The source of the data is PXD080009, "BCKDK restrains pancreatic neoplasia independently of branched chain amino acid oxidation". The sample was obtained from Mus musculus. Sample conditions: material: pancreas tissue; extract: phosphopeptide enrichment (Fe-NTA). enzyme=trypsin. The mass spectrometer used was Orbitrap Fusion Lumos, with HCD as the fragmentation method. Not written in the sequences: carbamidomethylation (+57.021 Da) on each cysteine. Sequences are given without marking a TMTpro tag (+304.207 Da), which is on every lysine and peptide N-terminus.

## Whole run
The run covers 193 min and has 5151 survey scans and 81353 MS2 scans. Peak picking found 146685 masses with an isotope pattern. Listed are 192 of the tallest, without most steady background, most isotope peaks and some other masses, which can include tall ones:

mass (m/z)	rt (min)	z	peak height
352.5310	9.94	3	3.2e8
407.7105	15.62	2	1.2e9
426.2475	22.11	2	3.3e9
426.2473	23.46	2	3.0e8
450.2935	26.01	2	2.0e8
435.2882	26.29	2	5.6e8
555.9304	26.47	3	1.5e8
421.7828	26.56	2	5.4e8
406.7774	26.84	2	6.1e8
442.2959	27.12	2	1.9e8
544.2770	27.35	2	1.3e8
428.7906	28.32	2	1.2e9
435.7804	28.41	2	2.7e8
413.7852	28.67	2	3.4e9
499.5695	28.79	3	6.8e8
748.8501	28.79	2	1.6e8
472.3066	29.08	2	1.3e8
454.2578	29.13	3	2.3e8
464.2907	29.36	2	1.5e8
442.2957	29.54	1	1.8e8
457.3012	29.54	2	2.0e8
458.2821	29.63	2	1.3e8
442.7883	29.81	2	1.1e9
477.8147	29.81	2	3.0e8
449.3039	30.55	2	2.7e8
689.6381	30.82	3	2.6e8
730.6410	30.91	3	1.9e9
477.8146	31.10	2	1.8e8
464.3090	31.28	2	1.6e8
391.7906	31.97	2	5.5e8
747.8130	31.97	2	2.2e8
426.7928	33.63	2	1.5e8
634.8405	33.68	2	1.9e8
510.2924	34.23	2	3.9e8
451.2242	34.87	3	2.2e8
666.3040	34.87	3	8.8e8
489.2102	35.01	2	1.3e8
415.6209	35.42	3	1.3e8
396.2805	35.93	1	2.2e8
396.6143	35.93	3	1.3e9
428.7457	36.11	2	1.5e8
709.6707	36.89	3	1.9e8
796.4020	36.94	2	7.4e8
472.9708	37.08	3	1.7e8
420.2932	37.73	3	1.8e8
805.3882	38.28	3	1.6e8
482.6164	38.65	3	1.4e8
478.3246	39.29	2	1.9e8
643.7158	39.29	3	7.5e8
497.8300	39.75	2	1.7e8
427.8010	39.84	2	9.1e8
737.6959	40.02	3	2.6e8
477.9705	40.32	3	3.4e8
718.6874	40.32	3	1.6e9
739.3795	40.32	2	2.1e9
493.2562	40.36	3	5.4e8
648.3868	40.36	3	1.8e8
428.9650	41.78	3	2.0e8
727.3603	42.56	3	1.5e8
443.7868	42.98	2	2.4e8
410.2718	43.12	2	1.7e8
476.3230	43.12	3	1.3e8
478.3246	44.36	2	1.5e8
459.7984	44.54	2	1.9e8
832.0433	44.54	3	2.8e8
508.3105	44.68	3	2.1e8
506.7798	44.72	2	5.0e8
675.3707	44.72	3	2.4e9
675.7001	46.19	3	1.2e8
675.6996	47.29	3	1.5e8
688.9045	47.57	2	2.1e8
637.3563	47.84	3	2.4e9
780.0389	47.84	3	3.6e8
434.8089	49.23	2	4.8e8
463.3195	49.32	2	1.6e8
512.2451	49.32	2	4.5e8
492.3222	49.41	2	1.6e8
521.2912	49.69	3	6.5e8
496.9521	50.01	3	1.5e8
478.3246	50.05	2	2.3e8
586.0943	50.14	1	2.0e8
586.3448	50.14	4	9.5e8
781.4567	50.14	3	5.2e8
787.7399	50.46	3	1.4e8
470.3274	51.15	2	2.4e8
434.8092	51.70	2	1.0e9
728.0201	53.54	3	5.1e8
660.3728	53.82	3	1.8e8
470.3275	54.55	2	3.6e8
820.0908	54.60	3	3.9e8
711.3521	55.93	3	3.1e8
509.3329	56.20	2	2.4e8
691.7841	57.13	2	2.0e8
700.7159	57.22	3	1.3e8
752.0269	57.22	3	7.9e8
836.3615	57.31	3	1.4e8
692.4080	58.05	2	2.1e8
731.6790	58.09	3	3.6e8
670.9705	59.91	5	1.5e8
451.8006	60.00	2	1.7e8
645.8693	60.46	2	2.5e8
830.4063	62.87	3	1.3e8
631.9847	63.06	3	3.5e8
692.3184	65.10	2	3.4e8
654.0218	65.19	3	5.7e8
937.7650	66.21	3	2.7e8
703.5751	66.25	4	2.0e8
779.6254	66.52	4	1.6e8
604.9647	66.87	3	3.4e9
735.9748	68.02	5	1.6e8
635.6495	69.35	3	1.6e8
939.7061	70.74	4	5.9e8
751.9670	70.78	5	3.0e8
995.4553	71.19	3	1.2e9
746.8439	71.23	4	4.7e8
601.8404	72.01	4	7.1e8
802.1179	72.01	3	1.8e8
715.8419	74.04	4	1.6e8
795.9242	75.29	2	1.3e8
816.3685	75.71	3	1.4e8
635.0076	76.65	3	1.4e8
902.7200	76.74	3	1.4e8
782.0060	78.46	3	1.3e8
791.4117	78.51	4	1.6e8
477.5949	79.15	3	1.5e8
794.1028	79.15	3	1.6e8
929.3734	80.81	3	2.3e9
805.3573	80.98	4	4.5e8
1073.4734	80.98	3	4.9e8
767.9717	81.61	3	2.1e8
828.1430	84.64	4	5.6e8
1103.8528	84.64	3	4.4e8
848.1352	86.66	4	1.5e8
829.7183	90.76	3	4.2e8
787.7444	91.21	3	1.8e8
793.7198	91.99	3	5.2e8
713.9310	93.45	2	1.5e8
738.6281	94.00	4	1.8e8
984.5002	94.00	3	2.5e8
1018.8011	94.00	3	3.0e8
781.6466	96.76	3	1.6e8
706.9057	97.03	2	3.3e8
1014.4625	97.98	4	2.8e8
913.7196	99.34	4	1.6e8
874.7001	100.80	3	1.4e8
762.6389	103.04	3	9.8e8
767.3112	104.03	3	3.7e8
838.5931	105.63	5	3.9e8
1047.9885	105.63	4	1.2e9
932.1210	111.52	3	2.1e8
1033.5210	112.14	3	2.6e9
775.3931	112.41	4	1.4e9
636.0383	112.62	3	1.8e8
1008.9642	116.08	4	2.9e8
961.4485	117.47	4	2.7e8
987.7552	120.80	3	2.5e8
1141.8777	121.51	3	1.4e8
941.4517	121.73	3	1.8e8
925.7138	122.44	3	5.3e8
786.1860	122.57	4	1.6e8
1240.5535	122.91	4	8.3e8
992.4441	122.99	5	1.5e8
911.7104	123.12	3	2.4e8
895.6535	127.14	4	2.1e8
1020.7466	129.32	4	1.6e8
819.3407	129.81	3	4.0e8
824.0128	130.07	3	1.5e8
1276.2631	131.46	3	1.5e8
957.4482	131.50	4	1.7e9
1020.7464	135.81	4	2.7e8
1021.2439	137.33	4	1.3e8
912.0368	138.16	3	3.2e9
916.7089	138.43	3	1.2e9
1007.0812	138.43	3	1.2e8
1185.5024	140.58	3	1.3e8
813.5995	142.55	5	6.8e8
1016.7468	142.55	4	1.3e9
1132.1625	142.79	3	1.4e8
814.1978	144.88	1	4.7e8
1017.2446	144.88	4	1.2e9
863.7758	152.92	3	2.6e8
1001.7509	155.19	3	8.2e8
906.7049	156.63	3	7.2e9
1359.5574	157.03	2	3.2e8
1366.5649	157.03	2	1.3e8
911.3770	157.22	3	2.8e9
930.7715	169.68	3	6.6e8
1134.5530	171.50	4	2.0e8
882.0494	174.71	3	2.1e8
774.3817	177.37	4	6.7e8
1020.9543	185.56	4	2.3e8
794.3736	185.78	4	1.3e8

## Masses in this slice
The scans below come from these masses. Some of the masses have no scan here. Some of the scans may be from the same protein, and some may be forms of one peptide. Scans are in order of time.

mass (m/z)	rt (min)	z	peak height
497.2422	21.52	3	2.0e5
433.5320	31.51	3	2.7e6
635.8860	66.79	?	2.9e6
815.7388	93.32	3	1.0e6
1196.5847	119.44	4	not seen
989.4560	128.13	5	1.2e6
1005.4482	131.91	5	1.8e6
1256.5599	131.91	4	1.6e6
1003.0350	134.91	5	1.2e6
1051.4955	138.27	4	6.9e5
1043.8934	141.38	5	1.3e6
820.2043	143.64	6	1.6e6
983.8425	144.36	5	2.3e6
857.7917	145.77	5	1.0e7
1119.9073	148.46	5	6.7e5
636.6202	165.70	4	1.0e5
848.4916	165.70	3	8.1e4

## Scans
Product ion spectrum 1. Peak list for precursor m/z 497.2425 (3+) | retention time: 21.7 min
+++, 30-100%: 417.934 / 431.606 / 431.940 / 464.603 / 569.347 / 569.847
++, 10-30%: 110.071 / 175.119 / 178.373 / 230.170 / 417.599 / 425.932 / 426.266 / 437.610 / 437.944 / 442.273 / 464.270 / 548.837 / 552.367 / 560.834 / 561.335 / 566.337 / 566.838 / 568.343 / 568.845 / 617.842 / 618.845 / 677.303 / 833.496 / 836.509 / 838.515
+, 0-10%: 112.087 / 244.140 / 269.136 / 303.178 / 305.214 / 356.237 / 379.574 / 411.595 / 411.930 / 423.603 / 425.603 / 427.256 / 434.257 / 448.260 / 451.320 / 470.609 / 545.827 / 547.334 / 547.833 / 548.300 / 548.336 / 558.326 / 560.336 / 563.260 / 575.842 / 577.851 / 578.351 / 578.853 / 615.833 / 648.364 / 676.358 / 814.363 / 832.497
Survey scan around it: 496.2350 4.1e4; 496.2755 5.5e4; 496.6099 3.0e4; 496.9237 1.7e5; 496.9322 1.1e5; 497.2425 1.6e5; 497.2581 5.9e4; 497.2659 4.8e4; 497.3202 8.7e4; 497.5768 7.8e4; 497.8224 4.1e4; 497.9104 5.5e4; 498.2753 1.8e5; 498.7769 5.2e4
Leading candidate: ENQHNMEQR [highly likely]
Protein: Caveolae-associated protein 2 (Cavin2, Q63918)
Fragment ions:
immonium H 110.071
immonium R-NH3 112.087
y1 175.119
y2 303.178
intact tag 305.214
b1 434.257
b2 548.300
y4 563.260
a3 648.364
b3 676.358
y5 677.303
y6 814.363

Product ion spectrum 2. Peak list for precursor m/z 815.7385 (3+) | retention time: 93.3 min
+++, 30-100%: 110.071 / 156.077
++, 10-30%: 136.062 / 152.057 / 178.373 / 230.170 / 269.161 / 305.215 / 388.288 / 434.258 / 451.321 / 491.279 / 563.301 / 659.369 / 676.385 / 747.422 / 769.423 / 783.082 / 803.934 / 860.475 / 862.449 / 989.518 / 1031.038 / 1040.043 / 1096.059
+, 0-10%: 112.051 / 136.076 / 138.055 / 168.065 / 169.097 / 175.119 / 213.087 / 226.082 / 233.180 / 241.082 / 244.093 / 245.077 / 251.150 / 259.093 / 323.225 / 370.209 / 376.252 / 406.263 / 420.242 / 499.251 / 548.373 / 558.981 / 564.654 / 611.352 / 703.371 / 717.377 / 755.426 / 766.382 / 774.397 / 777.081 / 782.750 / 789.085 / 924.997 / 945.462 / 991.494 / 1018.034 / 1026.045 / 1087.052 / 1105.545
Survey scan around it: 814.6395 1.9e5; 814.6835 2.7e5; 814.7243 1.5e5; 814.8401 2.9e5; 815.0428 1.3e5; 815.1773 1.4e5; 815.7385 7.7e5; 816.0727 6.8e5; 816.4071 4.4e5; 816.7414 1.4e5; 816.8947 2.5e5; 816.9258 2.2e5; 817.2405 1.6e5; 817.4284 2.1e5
Leading candidate: EELADENKS(+79.97)LEETLH [almost certain]
Protein: Caveolae-associated protein 2 (Cavin2, Q63918)
Fragment ions:
immonium H 110.071
y1 156.077
int(EN-H2O) 226.082
int(EE-H2O) 241.082
int(EN) 244.093
int(DE) 245.077
y2-H2O 251.150
int(EE) 259.093
y2 269.161
intact tag 305.215
y3 370.209
a1 406.263
b1 434.258
y4 499.251
b2 563.301
b3 676.385
b4 747.422
b8 2+ 769.423
prec-H3PO4 3+ 783.082
b9-H3PO4 2+ 803.934
b10-H3PO4 2+ 860.475
b5 862.449
b11-H3PO4 2+ 924.997
b12-H3PO4 2+ 989.518
b6 991.494
b13-H3PO4 2+ 1040.043
b7 1105.545

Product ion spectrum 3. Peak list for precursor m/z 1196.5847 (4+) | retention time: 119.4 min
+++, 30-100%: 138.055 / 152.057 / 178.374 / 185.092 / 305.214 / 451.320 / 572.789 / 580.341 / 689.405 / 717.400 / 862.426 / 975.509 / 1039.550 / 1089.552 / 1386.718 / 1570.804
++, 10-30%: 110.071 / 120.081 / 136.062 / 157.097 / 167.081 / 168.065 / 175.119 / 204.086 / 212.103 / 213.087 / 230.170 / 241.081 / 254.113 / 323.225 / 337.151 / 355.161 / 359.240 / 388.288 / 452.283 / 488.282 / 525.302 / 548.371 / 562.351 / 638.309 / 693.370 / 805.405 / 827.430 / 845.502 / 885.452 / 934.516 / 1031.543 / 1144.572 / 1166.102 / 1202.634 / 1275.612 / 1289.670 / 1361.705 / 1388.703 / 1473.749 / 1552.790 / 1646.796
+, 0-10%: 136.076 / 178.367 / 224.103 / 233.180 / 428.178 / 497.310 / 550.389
Leading candidate: FQHPNTDMLQEKPSS(+79.97)PSPMPSSTPSPSLNLGSTEEAIR [about even]; FQHPNTDMLQEKPSSPS(+79.97)PMPSSTPSPSLNLGSTEEAIR [less likely]; FQHPNTDMLQEKPSSPSPMPSST(+79.97)PSPSLNLGSTEEAIR [less likely]; FQHPNTDMLQEKPS(+79.97)SPSPMPSSTPSPSLNLGSTEEAIR [less likely]
Localization is not certain.
Protein: Caveolae-associated protein 2 (Cavin2, Q63918)
Fragment ions for the first candidate:
immonium H 110.071
immonium F 120.081
int(PS-CO) 157.097
int(PS-H2O) 167.081
y1 175.119
int(PS) 185.092
int(PN) 212.103
intact tag 305.214
y3 359.240
int(PNTD) 428.178
b1 452.283
y4 488.282
int(PSLNL) 525.302
int(EK) 562.351
b7 2+ 572.789
b2 580.341
b8 2+ 638.309
a3 689.405
b12 3+ 693.370
b3 717.400
y7 805.405
y16-H2O 2+ 827.430
y8 862.426
y9 975.509
b12 2+ 1039.550
y10 1089.552
b7 1144.572
b15-H3PO4 2+ 1166.102
y11 1202.634
b8 1275.612
y12 1289.670
y13 1386.718
b9 1388.703
y14 1473.749
y15-H2O 1552.790
y15 1570.804
b24-H2O 2+ 1646.796

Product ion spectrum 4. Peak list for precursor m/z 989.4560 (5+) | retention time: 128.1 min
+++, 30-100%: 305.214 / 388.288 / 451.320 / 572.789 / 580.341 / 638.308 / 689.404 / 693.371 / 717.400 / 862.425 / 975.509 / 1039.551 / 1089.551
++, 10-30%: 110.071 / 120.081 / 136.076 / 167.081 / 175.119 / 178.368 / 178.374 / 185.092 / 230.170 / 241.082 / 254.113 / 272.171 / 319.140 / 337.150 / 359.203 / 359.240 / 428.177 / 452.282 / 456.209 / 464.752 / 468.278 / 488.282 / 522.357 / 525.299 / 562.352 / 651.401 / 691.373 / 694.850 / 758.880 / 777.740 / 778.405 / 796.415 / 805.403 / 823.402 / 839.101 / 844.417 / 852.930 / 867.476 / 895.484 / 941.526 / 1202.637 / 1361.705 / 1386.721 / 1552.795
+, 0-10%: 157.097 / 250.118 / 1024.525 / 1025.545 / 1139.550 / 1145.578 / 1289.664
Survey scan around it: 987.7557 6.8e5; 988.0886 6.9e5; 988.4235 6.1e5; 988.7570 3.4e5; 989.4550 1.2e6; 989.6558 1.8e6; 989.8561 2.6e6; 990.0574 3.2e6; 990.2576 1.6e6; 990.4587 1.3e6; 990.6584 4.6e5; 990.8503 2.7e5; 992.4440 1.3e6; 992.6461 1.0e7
Leading candidate: FQHPNTDMLQEKPSS(+79.97)PS(+79.97)PMPSSTPS(+79.97)PSLNLGSTEEAIR [about even]; FQHPNTDMLQEKPS(+79.97)S(+79.97)PSPMPSSTPS(+79.97)PSLNLGSTEEAIR [less likely]; FQHPNTDMLQEKPS(+79.97)SPS(+79.97)PMPSSTPS(+79.97)PSLNLGSTEEAIR [less likely]
Localization is not certain.
Protein: Caveolae-associated protein 2 (Cavin2, Q63918)
Fragment ions for the first candidate:
immonium H 110.071
immonium F 120.081
int(PS-CO) 157.097
int(PS-H2O) 167.081
y1 175.119
int(PS) 185.092
intact tag 305.214
b3 2+ 359.203
y3 359.240
int(PNTD) 428.177
b1 452.282
b5 2+ 464.752
y4 488.282
int(PSLNL) 525.299
int(EK) 562.352
b7 2+ 572.789
b2 580.341
b8 2+ 638.308
a3 689.404
b12 3+ 693.371
b9 2+ 694.850
b3 717.400
b10 2+ 758.880
y7 805.403
b11 2+ 823.402
y8-H2O 844.417
y8 862.425
y9 975.509
b12 2+ 1039.551
y10 1089.551
y11 1202.637
y12 1289.664
y13 1386.721
y15-H3PO4 1552.795

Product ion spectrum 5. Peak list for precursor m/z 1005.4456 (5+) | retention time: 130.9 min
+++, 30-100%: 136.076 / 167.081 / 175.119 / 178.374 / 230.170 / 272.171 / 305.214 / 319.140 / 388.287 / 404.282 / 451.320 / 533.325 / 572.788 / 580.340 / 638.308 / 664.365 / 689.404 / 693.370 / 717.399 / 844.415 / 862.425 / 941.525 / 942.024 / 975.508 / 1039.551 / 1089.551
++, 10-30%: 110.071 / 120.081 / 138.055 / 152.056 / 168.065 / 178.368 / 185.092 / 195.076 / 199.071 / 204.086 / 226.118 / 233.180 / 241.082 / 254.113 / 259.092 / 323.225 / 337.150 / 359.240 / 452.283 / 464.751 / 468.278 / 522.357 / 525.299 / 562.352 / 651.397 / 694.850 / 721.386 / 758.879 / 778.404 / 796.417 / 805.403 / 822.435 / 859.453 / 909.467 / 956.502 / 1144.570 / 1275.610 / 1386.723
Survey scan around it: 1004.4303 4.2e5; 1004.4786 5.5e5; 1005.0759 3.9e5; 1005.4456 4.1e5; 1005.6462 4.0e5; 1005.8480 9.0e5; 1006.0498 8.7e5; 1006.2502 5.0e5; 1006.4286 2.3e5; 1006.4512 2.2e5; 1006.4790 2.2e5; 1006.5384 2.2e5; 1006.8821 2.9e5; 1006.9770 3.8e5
Leading candidate: FQHPNTDMLQEKPSS(+79.97)PS(+79.97)PMPS(+79.97)STPS(+79.97)PSLNLGSTEEAIR [less likely]; FQHPNTDMLQEKPS(+79.97)S(+79.97)PS(+79.97)PMPSSTPS(+79.97)PSLNLGSTEEAIR [less likely]; FQHPNTDMLQEKPSS(+79.97)PS(+79.97)PMPS(+79.97)ST(+79.97)PSPSLNLGSTEEAIR [less likely]; FQHPNTDMLQEKPS(+79.97)S(+79.97)PS(+79.97)PMPSST(+79.97)PSPSLNLGSTEEAIR [less likely]
Localization is not certain.
Protein: Caveolae-associated protein 2 (Cavin2, Q63918), if the peptide is right
Fragment ions for the first candidate:
immonium H 110.071
immonium F 120.081
int(PS-H2O) 167.081
y1 175.119
int(PS) 185.092
int(EE-H2O) 241.082
int(EE) 259.092
intact tag 305.214
y3 359.240
b1 452.283
b5 2+ 464.751
int(PSLNL) 525.299
int(EK) 562.352
b7 2+ 572.788
b2 580.340
b8 2+ 638.308
a3 689.404
b12 3+ 693.370
b9 2+ 694.850
b3 717.399
b10 2+ 758.879
y7 805.403
y8-H2O 844.415
y8 862.425
y9 975.508
b12 2+ 1039.551
y10 1089.551
b7 1144.570
b8 1275.610
y13 1386.723

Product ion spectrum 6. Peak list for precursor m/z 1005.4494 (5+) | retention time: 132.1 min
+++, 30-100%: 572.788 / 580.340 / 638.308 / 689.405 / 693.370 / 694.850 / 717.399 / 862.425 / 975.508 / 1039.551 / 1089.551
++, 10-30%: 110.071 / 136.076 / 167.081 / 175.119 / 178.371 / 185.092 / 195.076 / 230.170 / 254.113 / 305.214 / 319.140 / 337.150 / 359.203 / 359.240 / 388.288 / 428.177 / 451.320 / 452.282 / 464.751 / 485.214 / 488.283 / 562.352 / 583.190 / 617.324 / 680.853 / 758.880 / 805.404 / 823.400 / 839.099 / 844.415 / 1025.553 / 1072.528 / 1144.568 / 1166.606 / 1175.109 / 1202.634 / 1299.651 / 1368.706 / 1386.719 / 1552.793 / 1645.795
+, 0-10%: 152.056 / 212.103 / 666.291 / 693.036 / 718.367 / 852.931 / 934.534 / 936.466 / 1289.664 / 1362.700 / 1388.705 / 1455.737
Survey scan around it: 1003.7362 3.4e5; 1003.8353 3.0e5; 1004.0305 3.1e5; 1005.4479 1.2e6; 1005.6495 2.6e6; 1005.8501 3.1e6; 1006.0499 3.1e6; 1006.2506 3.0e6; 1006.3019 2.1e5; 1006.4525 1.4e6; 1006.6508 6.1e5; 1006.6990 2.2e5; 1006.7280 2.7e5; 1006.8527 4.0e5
Leading candidate: FQHPNTDMLQEKPSSPS(+79.97)PMPS(+79.97)ST(+79.97)PS(+79.97)PSLNLGSTEEAIR [less likely]; FQHPNTDMLQEKPSSPS(+79.97)PMPSS(+79.97)T(+79.97)PS(+79.97)PSLNLGSTEEAIR [less likely]; FQHPNTDMLQEKPSSPS(+79.97)PMPS(+79.97)S(+79.97)TPS(+79.97)PSLNLGSTEEAIR [less likely]; FQHPNTDMLQEKPSSPSPMPS(+79.97)S(+79.97)T(+79.97)PS(+79.97)PSLNLGSTEEAIR [less likely]
Localization is not certain.
Protein: Caveolae-associated protein 2 (Cavin2, Q63918)
Fragment ions for the first candidate:
immonium H 110.071
int(PS-H2O) 167.081
y1 175.119
int(PS) 185.092
int(PN) 212.103
intact tag 305.214
b3 2+ 359.203
y3 359.240
int(PNTD) 428.177
b1 452.282
b5 2+ 464.751
y4 488.283
int(EK) 562.352
b7 2+ 572.788
b2 580.340
y5 617.324
b8 2+ 638.308
a3 689.405
b12 3+ 693.370
b9 2+ 694.850
b3 717.399
y6 718.367
b10 2+ 758.880
y7 805.404
b11 2+ 823.400
y8-H2O 844.415
y8 862.425
y9 975.508
b12 2+ 1039.551
y10-NH3 1072.528
y10 1089.551
b7 1144.568
b15-NH3 2+ 1166.606
b15 2+ 1175.109
y11 1202.634
y12 1289.664
y13-H2O 1368.706
y13 1386.719
b9 1388.705
y14-H3PO4 1455.737
y15-H3PO4 1552.793
b11 1645.795

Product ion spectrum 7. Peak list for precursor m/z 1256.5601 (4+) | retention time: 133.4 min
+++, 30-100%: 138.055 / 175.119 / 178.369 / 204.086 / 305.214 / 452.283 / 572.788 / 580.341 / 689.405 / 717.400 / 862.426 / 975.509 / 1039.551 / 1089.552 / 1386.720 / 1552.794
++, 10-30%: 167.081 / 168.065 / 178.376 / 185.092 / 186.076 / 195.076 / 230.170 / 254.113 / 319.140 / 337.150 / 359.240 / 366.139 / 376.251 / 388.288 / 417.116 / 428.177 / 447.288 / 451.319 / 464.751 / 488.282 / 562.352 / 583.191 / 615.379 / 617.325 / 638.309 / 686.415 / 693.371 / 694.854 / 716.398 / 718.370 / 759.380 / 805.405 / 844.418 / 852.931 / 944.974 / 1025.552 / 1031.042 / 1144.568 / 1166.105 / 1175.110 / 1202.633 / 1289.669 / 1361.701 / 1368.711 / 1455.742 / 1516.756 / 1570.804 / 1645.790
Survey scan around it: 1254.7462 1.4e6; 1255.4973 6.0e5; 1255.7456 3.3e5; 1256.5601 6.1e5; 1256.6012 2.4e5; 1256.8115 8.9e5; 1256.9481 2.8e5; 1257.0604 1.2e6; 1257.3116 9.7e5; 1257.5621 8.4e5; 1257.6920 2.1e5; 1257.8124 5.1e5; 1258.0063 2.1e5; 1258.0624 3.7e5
Leading candidate: FQHPNTDMLQEKPSSPS(+79.97)PMPS(+79.97)ST(+79.97)PS(+79.97)PSLNLGSTEEAIR [less likely]; FQHPNTDMLQEKPSSPS(+79.97)PMPSS(+79.97)T(+79.97)PS(+79.97)PSLNLGSTEEAIR [less likely]; FQHPNTDMLQEKPSSPS(+79.97)PMPS(+79.97)S(+79.97)TPS(+79.97)PSLNLGSTEEAIR [less likely]; FQHPNTDMLQEKPSSPSPMPS(+79.97)S(+79.97)T(+79.97)PS(+79.97)PSLNLGSTEEAIR [less likely]
Localization is not certain.
Protein: Caveolae-associated protein 2 (Cavin2, Q63918)
Fragment ions for the first candidate:
int(PS-H2O) 167.081
y1 175.119
int(PS) 185.092
intact tag 305.214
y3 359.240
int(PNTD) 428.177
b1 452.283
b5 2+ 464.751
y4 488.282
int(EK) 562.352
b7 2+ 572.788
b2 580.341
y5 617.325
b8 2+ 638.309
a3 689.405
b12 3+ 693.371
b9 2+ 694.854
b3 717.400
y6 718.370
y7 805.405
y8-H2O 844.418
y8 862.426
y9 975.509
b12-NH3 2+ 1031.042
b12 2+ 1039.551
y10 1089.552
b7 1144.568
b15-H2O 2+ 1166.105
b15 2+ 1175.110
y11 1202.633
y12 1289.669
y13-H2O 1368.711
y13 1386.720
y14-H3PO4 1455.742
b10 1516.756
y15-H3PO4 1552.794
b11 1645.790

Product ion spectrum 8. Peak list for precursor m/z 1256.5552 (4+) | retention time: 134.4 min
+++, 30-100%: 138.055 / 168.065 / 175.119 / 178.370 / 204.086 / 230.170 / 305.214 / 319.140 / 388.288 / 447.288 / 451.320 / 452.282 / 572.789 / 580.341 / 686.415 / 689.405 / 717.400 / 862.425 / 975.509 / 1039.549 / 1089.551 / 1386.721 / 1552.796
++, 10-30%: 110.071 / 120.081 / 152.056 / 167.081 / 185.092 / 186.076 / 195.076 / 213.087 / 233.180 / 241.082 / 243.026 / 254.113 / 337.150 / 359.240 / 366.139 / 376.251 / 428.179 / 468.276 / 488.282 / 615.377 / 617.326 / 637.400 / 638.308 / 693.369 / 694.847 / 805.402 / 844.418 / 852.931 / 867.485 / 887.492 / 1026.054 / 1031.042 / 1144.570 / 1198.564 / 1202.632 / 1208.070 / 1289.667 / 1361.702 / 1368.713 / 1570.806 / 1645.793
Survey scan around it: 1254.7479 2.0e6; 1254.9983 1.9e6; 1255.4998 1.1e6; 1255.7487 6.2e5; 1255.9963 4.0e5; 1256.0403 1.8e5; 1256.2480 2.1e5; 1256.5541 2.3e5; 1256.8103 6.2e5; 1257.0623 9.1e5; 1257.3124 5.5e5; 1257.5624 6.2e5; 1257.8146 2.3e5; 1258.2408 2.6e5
Leading candidate: FQHPNTDMLQEKPSS(+79.97)PS(+79.97)PMPS(+79.97)STPS(+79.97)PSLNLGSTEEAIR [less likely]; FQHPNTDMLQEKPS(+79.97)S(+79.97)PS(+79.97)PMPSSTPS(+79.97)PSLNLGSTEEAIR [less likely]; FQHPNTDMLQEKPSS(+79.97)PS(+79.97)PMPS(+79.97)ST(+79.97)PSPSLNLGSTEEAIR [less likely]; FQHPNTDMLQEKPS(+79.97)S(+79.97)PS(+79.97)PMPSST(+79.97)PSPSLNLGSTEEAIR [less likely]
Localization is not certain.
Protein: Caveolae-associated protein 2 (Cavin2, Q63918), if the peptide is right
Fragment ions for the first candidate:
immonium H 110.071
immonium F 120.081
int(PS-H2O) 167.081
y1 175.119
int(PS) 185.092
intact tag 305.214
y3 359.240
int(PNTD) 428.179
b1 452.282
y4 488.282
b7 2+ 572.789
b2 580.341
y5 617.326
b8 2+ 638.308
a3 689.405
b12 3+ 693.369
b9 2+ 694.847
b3 717.400
y7 805.402
y8-H2O 844.418
y8 862.425
y9 975.509
b12-NH3 2+ 1031.042
b12 2+ 1039.549
y10 1089.551
b7 1144.570
y11 1202.632
y12 1289.667
y13-H2O 1368.713
y13 1386.721
y15-H3PO4 1552.796
b11 1645.793

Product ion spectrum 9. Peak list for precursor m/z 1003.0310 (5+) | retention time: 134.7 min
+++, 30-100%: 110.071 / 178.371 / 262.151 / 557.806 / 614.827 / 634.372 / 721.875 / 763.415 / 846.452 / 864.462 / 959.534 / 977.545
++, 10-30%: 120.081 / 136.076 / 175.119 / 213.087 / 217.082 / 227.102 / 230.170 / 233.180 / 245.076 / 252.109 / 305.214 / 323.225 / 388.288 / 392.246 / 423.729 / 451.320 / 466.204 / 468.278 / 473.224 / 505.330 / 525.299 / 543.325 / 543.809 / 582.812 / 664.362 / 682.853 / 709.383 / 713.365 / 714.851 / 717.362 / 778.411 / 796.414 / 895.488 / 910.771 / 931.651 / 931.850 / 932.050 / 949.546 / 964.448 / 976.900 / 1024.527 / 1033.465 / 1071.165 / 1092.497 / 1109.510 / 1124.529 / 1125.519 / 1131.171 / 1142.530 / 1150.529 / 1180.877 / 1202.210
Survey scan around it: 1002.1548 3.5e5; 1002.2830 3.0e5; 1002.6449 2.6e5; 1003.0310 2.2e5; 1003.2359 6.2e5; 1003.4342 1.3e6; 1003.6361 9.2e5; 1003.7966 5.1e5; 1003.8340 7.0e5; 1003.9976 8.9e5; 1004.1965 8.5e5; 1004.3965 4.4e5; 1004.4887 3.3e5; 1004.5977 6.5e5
Leading candidate: SLEETLHNVDLS(+79.97)S(+79.97)DDELPRDEEALEDS(+79.97)AEEKM(+15.99)EESR [less likely]
Protein: Caveolae-associated protein 2 (Cavin2, Q63918), if the peptide is right
Fragment ions:
immonium H 110.071
y1 175.119
int(ES) 217.082
int(DE) 245.076
y4-NH3 2+ 252.109
y2 262.151
intact tag 305.214
b1 392.246
int(HNVD) 466.204
int(LEET) 473.224
b2 505.330
b7 2+ 557.806
b8 2+ 614.827
b3 634.372
b9 2+ 664.362
y9-CH4SO 2+ 682.853
int(EKM(+15.99)) 709.383
b10-NH3 2+ 713.365
y9 2+ 714.851
b10 2+ 721.875
b4 763.415
b11 2+ 778.411
b5-H2O 846.452
b5 864.462
a6 949.546
b6-H2O 959.534
b6 977.545
y16-H3PO4 2+ 1092.497

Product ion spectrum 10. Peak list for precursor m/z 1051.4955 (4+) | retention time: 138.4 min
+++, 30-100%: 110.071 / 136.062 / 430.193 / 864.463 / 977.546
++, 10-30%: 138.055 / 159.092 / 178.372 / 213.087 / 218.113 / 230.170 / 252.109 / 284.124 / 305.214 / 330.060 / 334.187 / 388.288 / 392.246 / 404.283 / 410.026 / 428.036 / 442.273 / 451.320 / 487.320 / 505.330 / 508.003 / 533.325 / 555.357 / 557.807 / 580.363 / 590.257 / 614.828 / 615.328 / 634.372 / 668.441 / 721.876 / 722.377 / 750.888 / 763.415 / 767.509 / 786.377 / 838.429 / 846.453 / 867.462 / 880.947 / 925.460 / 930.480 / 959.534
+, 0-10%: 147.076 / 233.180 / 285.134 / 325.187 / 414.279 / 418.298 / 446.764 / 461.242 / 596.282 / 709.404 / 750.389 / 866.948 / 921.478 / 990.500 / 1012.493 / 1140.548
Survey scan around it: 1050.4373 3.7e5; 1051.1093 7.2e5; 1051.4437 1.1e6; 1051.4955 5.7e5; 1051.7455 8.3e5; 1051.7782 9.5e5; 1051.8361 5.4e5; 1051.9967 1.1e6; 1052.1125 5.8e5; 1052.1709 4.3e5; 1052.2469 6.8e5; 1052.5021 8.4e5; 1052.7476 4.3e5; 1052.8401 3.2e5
Leading candidate: SLEETLHNVDLSS(+79.97)DDELPRDEEALEDSAEEK [about even]; SLEETLHNVDLS(+79.97)SDDELPRDEEALEDSAEEK [about even]; SLEETLHNVDLSSDDELPRDEEALEDS(+79.97)AEEK [less likely]
Localization is not certain.
Protein: Caveolae-associated protein 2 (Cavin2, Q63918)
Fragment ions for the first candidate:
immonium H 110.071
intact tag 305.214
b1 392.246
y1 451.320
b2-H2O 487.320
b2 505.330
b7 2+ 557.807
y2 580.363
b8 2+ 614.828
b8 2+ 13C 615.328
b3 634.372
y3 709.404
b10 2+ 721.876
b10 2+ 13C 722.377
b4 763.415
b5-H2O 846.453
b5 864.463
b6-H2O 959.534
b6 977.546

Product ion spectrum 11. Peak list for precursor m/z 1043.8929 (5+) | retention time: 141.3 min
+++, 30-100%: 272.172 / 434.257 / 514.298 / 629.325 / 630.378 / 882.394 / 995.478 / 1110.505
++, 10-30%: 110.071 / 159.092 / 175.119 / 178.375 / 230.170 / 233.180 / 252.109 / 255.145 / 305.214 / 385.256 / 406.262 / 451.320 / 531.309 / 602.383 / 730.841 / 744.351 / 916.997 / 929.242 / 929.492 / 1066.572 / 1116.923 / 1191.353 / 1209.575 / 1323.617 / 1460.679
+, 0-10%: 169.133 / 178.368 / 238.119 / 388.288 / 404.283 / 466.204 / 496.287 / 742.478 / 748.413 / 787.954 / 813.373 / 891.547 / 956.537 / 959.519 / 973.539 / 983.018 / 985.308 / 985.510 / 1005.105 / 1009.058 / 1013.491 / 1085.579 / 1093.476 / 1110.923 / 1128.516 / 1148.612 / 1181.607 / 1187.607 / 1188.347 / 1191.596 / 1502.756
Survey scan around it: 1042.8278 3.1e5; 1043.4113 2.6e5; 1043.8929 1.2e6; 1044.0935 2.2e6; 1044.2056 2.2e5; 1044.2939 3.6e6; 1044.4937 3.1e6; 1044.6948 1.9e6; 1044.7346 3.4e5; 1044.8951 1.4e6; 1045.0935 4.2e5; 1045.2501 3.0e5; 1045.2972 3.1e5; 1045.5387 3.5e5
Leading candidate: EPVPSAAEGKEELADENKS(+79.97)LEET(+79.97)LHNVDLSS(+79.97)DDELPR [more likely than not]; EPVPSAAEGKEELADENKS(+79.97)LEET(+79.97)LHNVDLS(+79.97)SDDELPR [less likely]
Localization is not certain.
Protein: Caveolae-associated protein 2 (Cavin2, Q63918)
Fragment ions for the first candidate:
immonium H 110.071
y1 175.119
int(HN) 252.109
y2-NH3 255.145
y2 272.172
intact tag 305.214
y3 385.256
a1 406.262
b1 434.257
int(HNVD) 466.204
y4-H2O 496.287
y4 514.298
b2 531.309
a3 602.383
y5 629.325
b3 630.378
y6 744.351
int(EGKE) 748.413
b10 2+ 787.954
y7-H3PO4 813.373
b12 2+ 916.997
b7 956.537
b13 2+ 973.539
b14 2+ 1009.058
y9-H3PO4 1013.491
b15 2+ 1066.572
b8 1085.579
y10-H3PO4 1128.516

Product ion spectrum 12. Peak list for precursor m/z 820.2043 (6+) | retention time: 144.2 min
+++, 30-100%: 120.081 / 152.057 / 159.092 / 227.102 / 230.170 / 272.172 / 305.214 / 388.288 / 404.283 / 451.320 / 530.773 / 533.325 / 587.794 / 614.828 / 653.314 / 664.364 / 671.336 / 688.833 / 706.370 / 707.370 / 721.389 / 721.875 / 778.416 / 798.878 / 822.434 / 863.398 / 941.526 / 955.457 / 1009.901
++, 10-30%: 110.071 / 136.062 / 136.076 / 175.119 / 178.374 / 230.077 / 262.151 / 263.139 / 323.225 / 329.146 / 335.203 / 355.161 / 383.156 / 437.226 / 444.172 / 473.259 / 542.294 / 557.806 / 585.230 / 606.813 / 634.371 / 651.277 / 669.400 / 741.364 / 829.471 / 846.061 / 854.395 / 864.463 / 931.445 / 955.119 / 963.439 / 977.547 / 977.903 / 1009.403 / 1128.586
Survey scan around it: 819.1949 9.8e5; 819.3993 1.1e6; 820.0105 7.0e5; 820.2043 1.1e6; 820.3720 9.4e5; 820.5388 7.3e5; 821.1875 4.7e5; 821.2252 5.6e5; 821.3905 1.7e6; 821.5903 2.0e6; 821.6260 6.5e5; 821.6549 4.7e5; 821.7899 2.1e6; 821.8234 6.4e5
Leading candidate: SLEETLHNVDLSS(+79.97)DDELPRDEEALEDS(+79.97)AEEKMEESR picked at isotope +1 [about even]; SLEETLHNVDLS(+79.97)SDDELPRDEEALEDS(+79.97)AEEKMEESR picked at isotope +1 [about even]
Localization is not certain.
Protein: Caveolae-associated protein 2 (Cavin2, Q63918)
Fragment ions for the first candidate:
immonium H 110.071
y1 175.119
y2 262.151
intact tag 305.214
int(NVD) 329.146
y6 2+ 542.294
b7 2+ 557.806
y7 2+ 606.813
b8 2+ 614.828
b3 634.371
y5 651.277
b9 2+ 664.364
y8 2+ 671.336
b10 2+ 721.875
y10-H3PO4 2+ 741.364
b11 2+ 778.416
y11-H3PO4 2+ 798.878
int(EEKM) 822.434
y12-H3PO4 2+ 863.398
b5 864.463
y14-H3PO4 2+ 955.457
b6 977.547

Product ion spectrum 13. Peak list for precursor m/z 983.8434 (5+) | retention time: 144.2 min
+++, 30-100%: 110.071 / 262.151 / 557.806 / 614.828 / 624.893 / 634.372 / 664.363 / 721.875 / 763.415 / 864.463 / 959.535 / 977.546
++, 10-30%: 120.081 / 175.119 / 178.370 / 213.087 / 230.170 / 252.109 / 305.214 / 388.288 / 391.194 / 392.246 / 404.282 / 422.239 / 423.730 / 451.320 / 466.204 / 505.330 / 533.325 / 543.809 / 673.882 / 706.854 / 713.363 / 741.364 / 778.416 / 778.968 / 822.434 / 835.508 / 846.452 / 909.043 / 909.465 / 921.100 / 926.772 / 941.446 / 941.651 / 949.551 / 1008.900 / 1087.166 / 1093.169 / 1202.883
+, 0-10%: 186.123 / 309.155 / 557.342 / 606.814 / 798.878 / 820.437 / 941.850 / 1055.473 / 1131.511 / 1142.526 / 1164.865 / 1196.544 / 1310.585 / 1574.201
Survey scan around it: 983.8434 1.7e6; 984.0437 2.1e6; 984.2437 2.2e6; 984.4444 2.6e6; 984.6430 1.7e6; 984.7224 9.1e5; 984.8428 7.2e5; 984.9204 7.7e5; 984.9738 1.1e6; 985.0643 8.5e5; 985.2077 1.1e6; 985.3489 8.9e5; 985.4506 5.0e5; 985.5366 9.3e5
Leading candidate: SLEETLHNVDLSS(+79.97)DDELPRDEEALEDS(+79.97)AEEKMEESR [about even]; SLEETLHNVDLS(+79.97)SDDELPRDEEALEDS(+79.97)AEEKMEESR [about even]
Localization is not certain.
Protein: Caveolae-associated protein 2 (Cavin2, Q63918)
Fragment ions for the first candidate:
immonium H 110.071
y1 175.119
y4-NH3 2+ 252.109
y2 262.151
intact tag 305.214
y3 391.194
b1 392.246
int(HNVD) 466.204
b2 505.330
b7 2+ 557.806
y7 2+ 606.814
b8 2+ 614.828
b3 634.372
b9 2+ 664.363
y9 2+ 706.854
b10-NH3 2+ 713.363
b10 2+ 721.875
y10-H3PO4 2+ 741.364
b4 763.415
b11 2+ 778.416
y11-H3PO4 2+ 798.878
int(EEKM) 822.434
b5-H2O 846.452
b5 864.463
a6 949.551
b6-H2O 959.535
b6 977.546

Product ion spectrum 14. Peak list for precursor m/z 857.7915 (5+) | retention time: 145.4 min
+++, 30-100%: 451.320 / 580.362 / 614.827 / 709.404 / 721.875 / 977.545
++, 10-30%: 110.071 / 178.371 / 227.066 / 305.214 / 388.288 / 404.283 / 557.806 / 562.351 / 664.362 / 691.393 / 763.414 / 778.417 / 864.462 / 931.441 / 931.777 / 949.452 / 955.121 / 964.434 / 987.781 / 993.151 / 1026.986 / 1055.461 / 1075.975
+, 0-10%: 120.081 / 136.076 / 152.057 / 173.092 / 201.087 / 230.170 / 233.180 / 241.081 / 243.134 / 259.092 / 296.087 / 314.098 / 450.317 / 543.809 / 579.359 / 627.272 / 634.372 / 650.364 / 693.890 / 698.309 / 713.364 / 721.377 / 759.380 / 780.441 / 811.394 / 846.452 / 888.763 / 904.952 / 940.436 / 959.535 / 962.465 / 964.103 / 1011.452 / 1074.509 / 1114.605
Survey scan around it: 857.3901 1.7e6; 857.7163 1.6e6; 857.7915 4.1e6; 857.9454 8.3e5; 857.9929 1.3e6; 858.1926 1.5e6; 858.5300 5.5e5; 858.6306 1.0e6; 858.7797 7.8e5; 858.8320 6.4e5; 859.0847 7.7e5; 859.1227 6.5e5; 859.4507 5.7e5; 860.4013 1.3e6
Leading candidate: SLEETLHNVDLS(+79.97)S(+79.97)DDELPRDEEALEDSAEEK picked at isotope +2 [highly likely]
Protein: Caveolae-associated protein 2 (Cavin2, Q63918)
Fragment ions:
immonium H 110.071
int(EA-CO) 173.092
int(EA) 201.087
int(EE-H2O) 241.081
int(LE) 243.134
int(EE) 259.092
intact tag 305.214
y1 451.320
b7 2+ 557.806
y2-H2O 562.351
y2 580.362
b8 2+ 614.827
int(PRDEE) 627.272
b3 634.372
b9 2+ 664.362
y3-H2O 691.393
int(PRDEEA) 698.309
y3 709.404
b10-NH3 2+ 713.364
b10 2+ 721.875
b4 763.414
b11 2+ 778.417
y4 780.441
b5-H2O 846.452
b5 864.462
b6-H2O 959.535
b6 977.545
b15-H3PO4 2+ 1011.452
b16-H3PO4 2+ 1075.975
b7 1114.605

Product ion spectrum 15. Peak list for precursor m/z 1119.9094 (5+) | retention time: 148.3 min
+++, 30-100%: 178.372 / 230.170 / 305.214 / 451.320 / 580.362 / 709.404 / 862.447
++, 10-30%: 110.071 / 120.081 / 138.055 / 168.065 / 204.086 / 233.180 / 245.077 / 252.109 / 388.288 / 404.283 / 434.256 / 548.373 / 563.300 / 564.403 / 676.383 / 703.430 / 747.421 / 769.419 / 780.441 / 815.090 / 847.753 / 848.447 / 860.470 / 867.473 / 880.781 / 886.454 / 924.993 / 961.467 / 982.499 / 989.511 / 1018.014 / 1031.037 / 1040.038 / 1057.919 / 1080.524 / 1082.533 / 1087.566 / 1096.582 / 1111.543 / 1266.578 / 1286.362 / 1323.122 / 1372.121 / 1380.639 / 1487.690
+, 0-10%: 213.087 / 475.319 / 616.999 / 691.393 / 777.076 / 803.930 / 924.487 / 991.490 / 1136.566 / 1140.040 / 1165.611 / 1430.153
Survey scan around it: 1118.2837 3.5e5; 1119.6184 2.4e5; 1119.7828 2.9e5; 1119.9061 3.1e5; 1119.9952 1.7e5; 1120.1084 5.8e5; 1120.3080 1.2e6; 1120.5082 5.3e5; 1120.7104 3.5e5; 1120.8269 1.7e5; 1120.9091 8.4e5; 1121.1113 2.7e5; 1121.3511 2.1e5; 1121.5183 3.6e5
Relative to scan 2, this peptide measures about 3150.32 Da heavier. Recurring here: scan 2's b1, b2, b3, b4, b5, b6 and b8 2+.
Leading candidate: EELADENKS(+79.97)LEETLHNVDLS(+79.97)S(+79.97)DDELPRDEEALEDSAEEK [more likely than not]; EELADENKS(+79.97)LEET(+79.97)LHNVDLS(+79.97)SDDELPRDEEALEDSAEEK [less likely]; EELADENKS(+79.97)LEET(+79.97)LHNVDLSS(+79.97)DDELPRDEEALEDSAEEK [less likely]
Localization is not certain.
Protein: Caveolae-associated protein 2 (Cavin2, Q63918)
Fragment ions for the first candidate:
immonium H 110.071
int(DE) 245.077
int(HN) 252.109
intact tag 305.214
b1 434.256
y1 451.320
b2 563.300
y2 580.362
b3 676.383
y3-H2O 691.393
y3 709.404
b4 747.421
b8 2+ 769.419
y4 780.441
b9-H3PO4 2+ 803.930
b16 3+ 847.753
b10-H3PO4 2+ 860.470
b5 862.447
y5 867.473
b17 3+ 880.781
b11-H3PO4 2+ 924.993
y14 2+ 961.467
y6 982.499
b12-H3PO4 2+ 989.511
b6 991.490
y15 2+ 1018.014
b13-H3PO4 2+ 1040.038
b13-NH3 2+ 1080.524
y16 2+ 1082.533
b14-H3PO4 2+ 1096.582
y7 1111.543
b14-H2O 2+ 1136.566
y17 2+ 1140.040
y21-H3PO4 2+ 1372.121

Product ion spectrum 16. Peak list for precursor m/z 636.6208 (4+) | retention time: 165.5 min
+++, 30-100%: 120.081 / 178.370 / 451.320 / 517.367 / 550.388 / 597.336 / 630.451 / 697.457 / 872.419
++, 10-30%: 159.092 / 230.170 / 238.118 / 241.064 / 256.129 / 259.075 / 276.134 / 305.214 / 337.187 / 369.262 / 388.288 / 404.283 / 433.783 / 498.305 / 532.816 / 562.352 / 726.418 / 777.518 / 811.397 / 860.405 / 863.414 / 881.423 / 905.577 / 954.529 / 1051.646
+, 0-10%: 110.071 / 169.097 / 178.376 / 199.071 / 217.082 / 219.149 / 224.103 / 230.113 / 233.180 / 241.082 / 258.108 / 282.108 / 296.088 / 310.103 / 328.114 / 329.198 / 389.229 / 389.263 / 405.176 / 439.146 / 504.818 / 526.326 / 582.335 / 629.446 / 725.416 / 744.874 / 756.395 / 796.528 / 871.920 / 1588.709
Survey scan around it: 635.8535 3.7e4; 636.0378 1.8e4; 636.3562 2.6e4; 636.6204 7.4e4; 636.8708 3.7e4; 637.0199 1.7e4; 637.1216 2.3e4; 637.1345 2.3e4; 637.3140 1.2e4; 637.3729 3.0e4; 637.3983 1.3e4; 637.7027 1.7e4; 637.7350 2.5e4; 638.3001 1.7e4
Leading candidate: VLIFQEESEIPASVFVK [almost certain]
Protein: Caveolae-associated protein 2 (Cavin2, Q63918)
Fragment ions:
immonium F 120.081
int(PA) 169.097
int(ES-H2O) 199.071
int(ES) 217.082
int(QE-CO) 230.113
int(PAS-H2O) 238.118
int(PAS) 256.129
int(QE) 258.108
int(FQ) 276.134
intact tag 305.214
b1 404.283
int(FQE) 405.176
y1 451.320
b2 517.367
y7 2+ 526.326
y2 550.388
b3 630.451
y3 697.457
b4 777.518
y4 796.528
b5 905.577
y7 1051.646

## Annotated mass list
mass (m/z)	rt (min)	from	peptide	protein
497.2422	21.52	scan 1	ENQHNMEQR	Cavin2
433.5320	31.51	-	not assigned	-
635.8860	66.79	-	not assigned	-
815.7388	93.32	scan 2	EELADENKS(+79.97)LEETLH	Cavin2
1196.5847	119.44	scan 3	FQHPNTDMLQEKPSS(+79.97)PSPMPSSTPSPSLNLGSTEEAIR (site uncertain)	Cavin2
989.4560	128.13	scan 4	FQHPNTDMLQEKPSS(+79.97)PS(+79.97)PMPSSTPS(+79.97)PSLNLGSTEEAIR (site uncertain)	Cavin2
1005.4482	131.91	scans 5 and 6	FQHPNTDMLQEKPSSPS(+79.97)PMPS(+79.97)ST(+79.97)PS(+79.97)PSLNLGSTEEAIR (site uncertain)	Cavin2
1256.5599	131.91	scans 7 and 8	FQHPNTDMLQEKPSSPS(+79.97)PMPS(+79.97)ST(+79.97)PS(+79.97)PSLNLGSTEEAIR (site uncertain)	Cavin2
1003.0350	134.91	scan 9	SLEETLHNVDLS(+79.97)S(+79.97)DDELPRDEEALEDS(+79.97)AEEKM(+15.99)EESR (only a guess)	Cavin2, if the peptide is right
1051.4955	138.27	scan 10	SLEETLHNVDLSS(+79.97)DDELPRDEEALEDSAEEK (site uncertain)	Cavin2
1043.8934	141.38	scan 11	EPVPSAAEGKEELADENKS(+79.97)LEET(+79.97)LHNVDLSS(+79.97)DDELPR (site uncertain)	Cavin2
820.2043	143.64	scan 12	SLEETLHNVDLSS(+79.97)DDELPRDEEALEDS(+79.97)AEEKMEESR picked at isotope +1 (site uncertain)	Cavin2
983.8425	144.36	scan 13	SLEETLHNVDLSS(+79.97)DDELPRDEEALEDS(+79.97)AEEKMEESR (site uncertain)	Cavin2
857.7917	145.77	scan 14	SLEETLHNVDLS(+79.97)S(+79.97)DDELPRDEEALEDSAEEK picked at isotope +2	Cavin2
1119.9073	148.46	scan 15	EELADENKS(+79.97)LEETLHNVDLS(+79.97)S(+79.97)DDELPRDEEALEDSAEEK (site uncertain)	Cavin2
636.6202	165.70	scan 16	VLIFQEESEIPASVFVK	Cavin2
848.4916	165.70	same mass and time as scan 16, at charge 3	VLIFQEESEIPASVFVK	Cavin2

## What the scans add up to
- Scans 1, 2, 3, 4, 6, 7, 10, 11, 12, 13, 14, 15 and 16: 8 peptides of Caveolae-associated protein 2 (Cavin2, Q63918). These scans cover residues 11-48, 74-82 and 157-227 of its 418 residues. Scans 5, 8 and 9 may belong here too.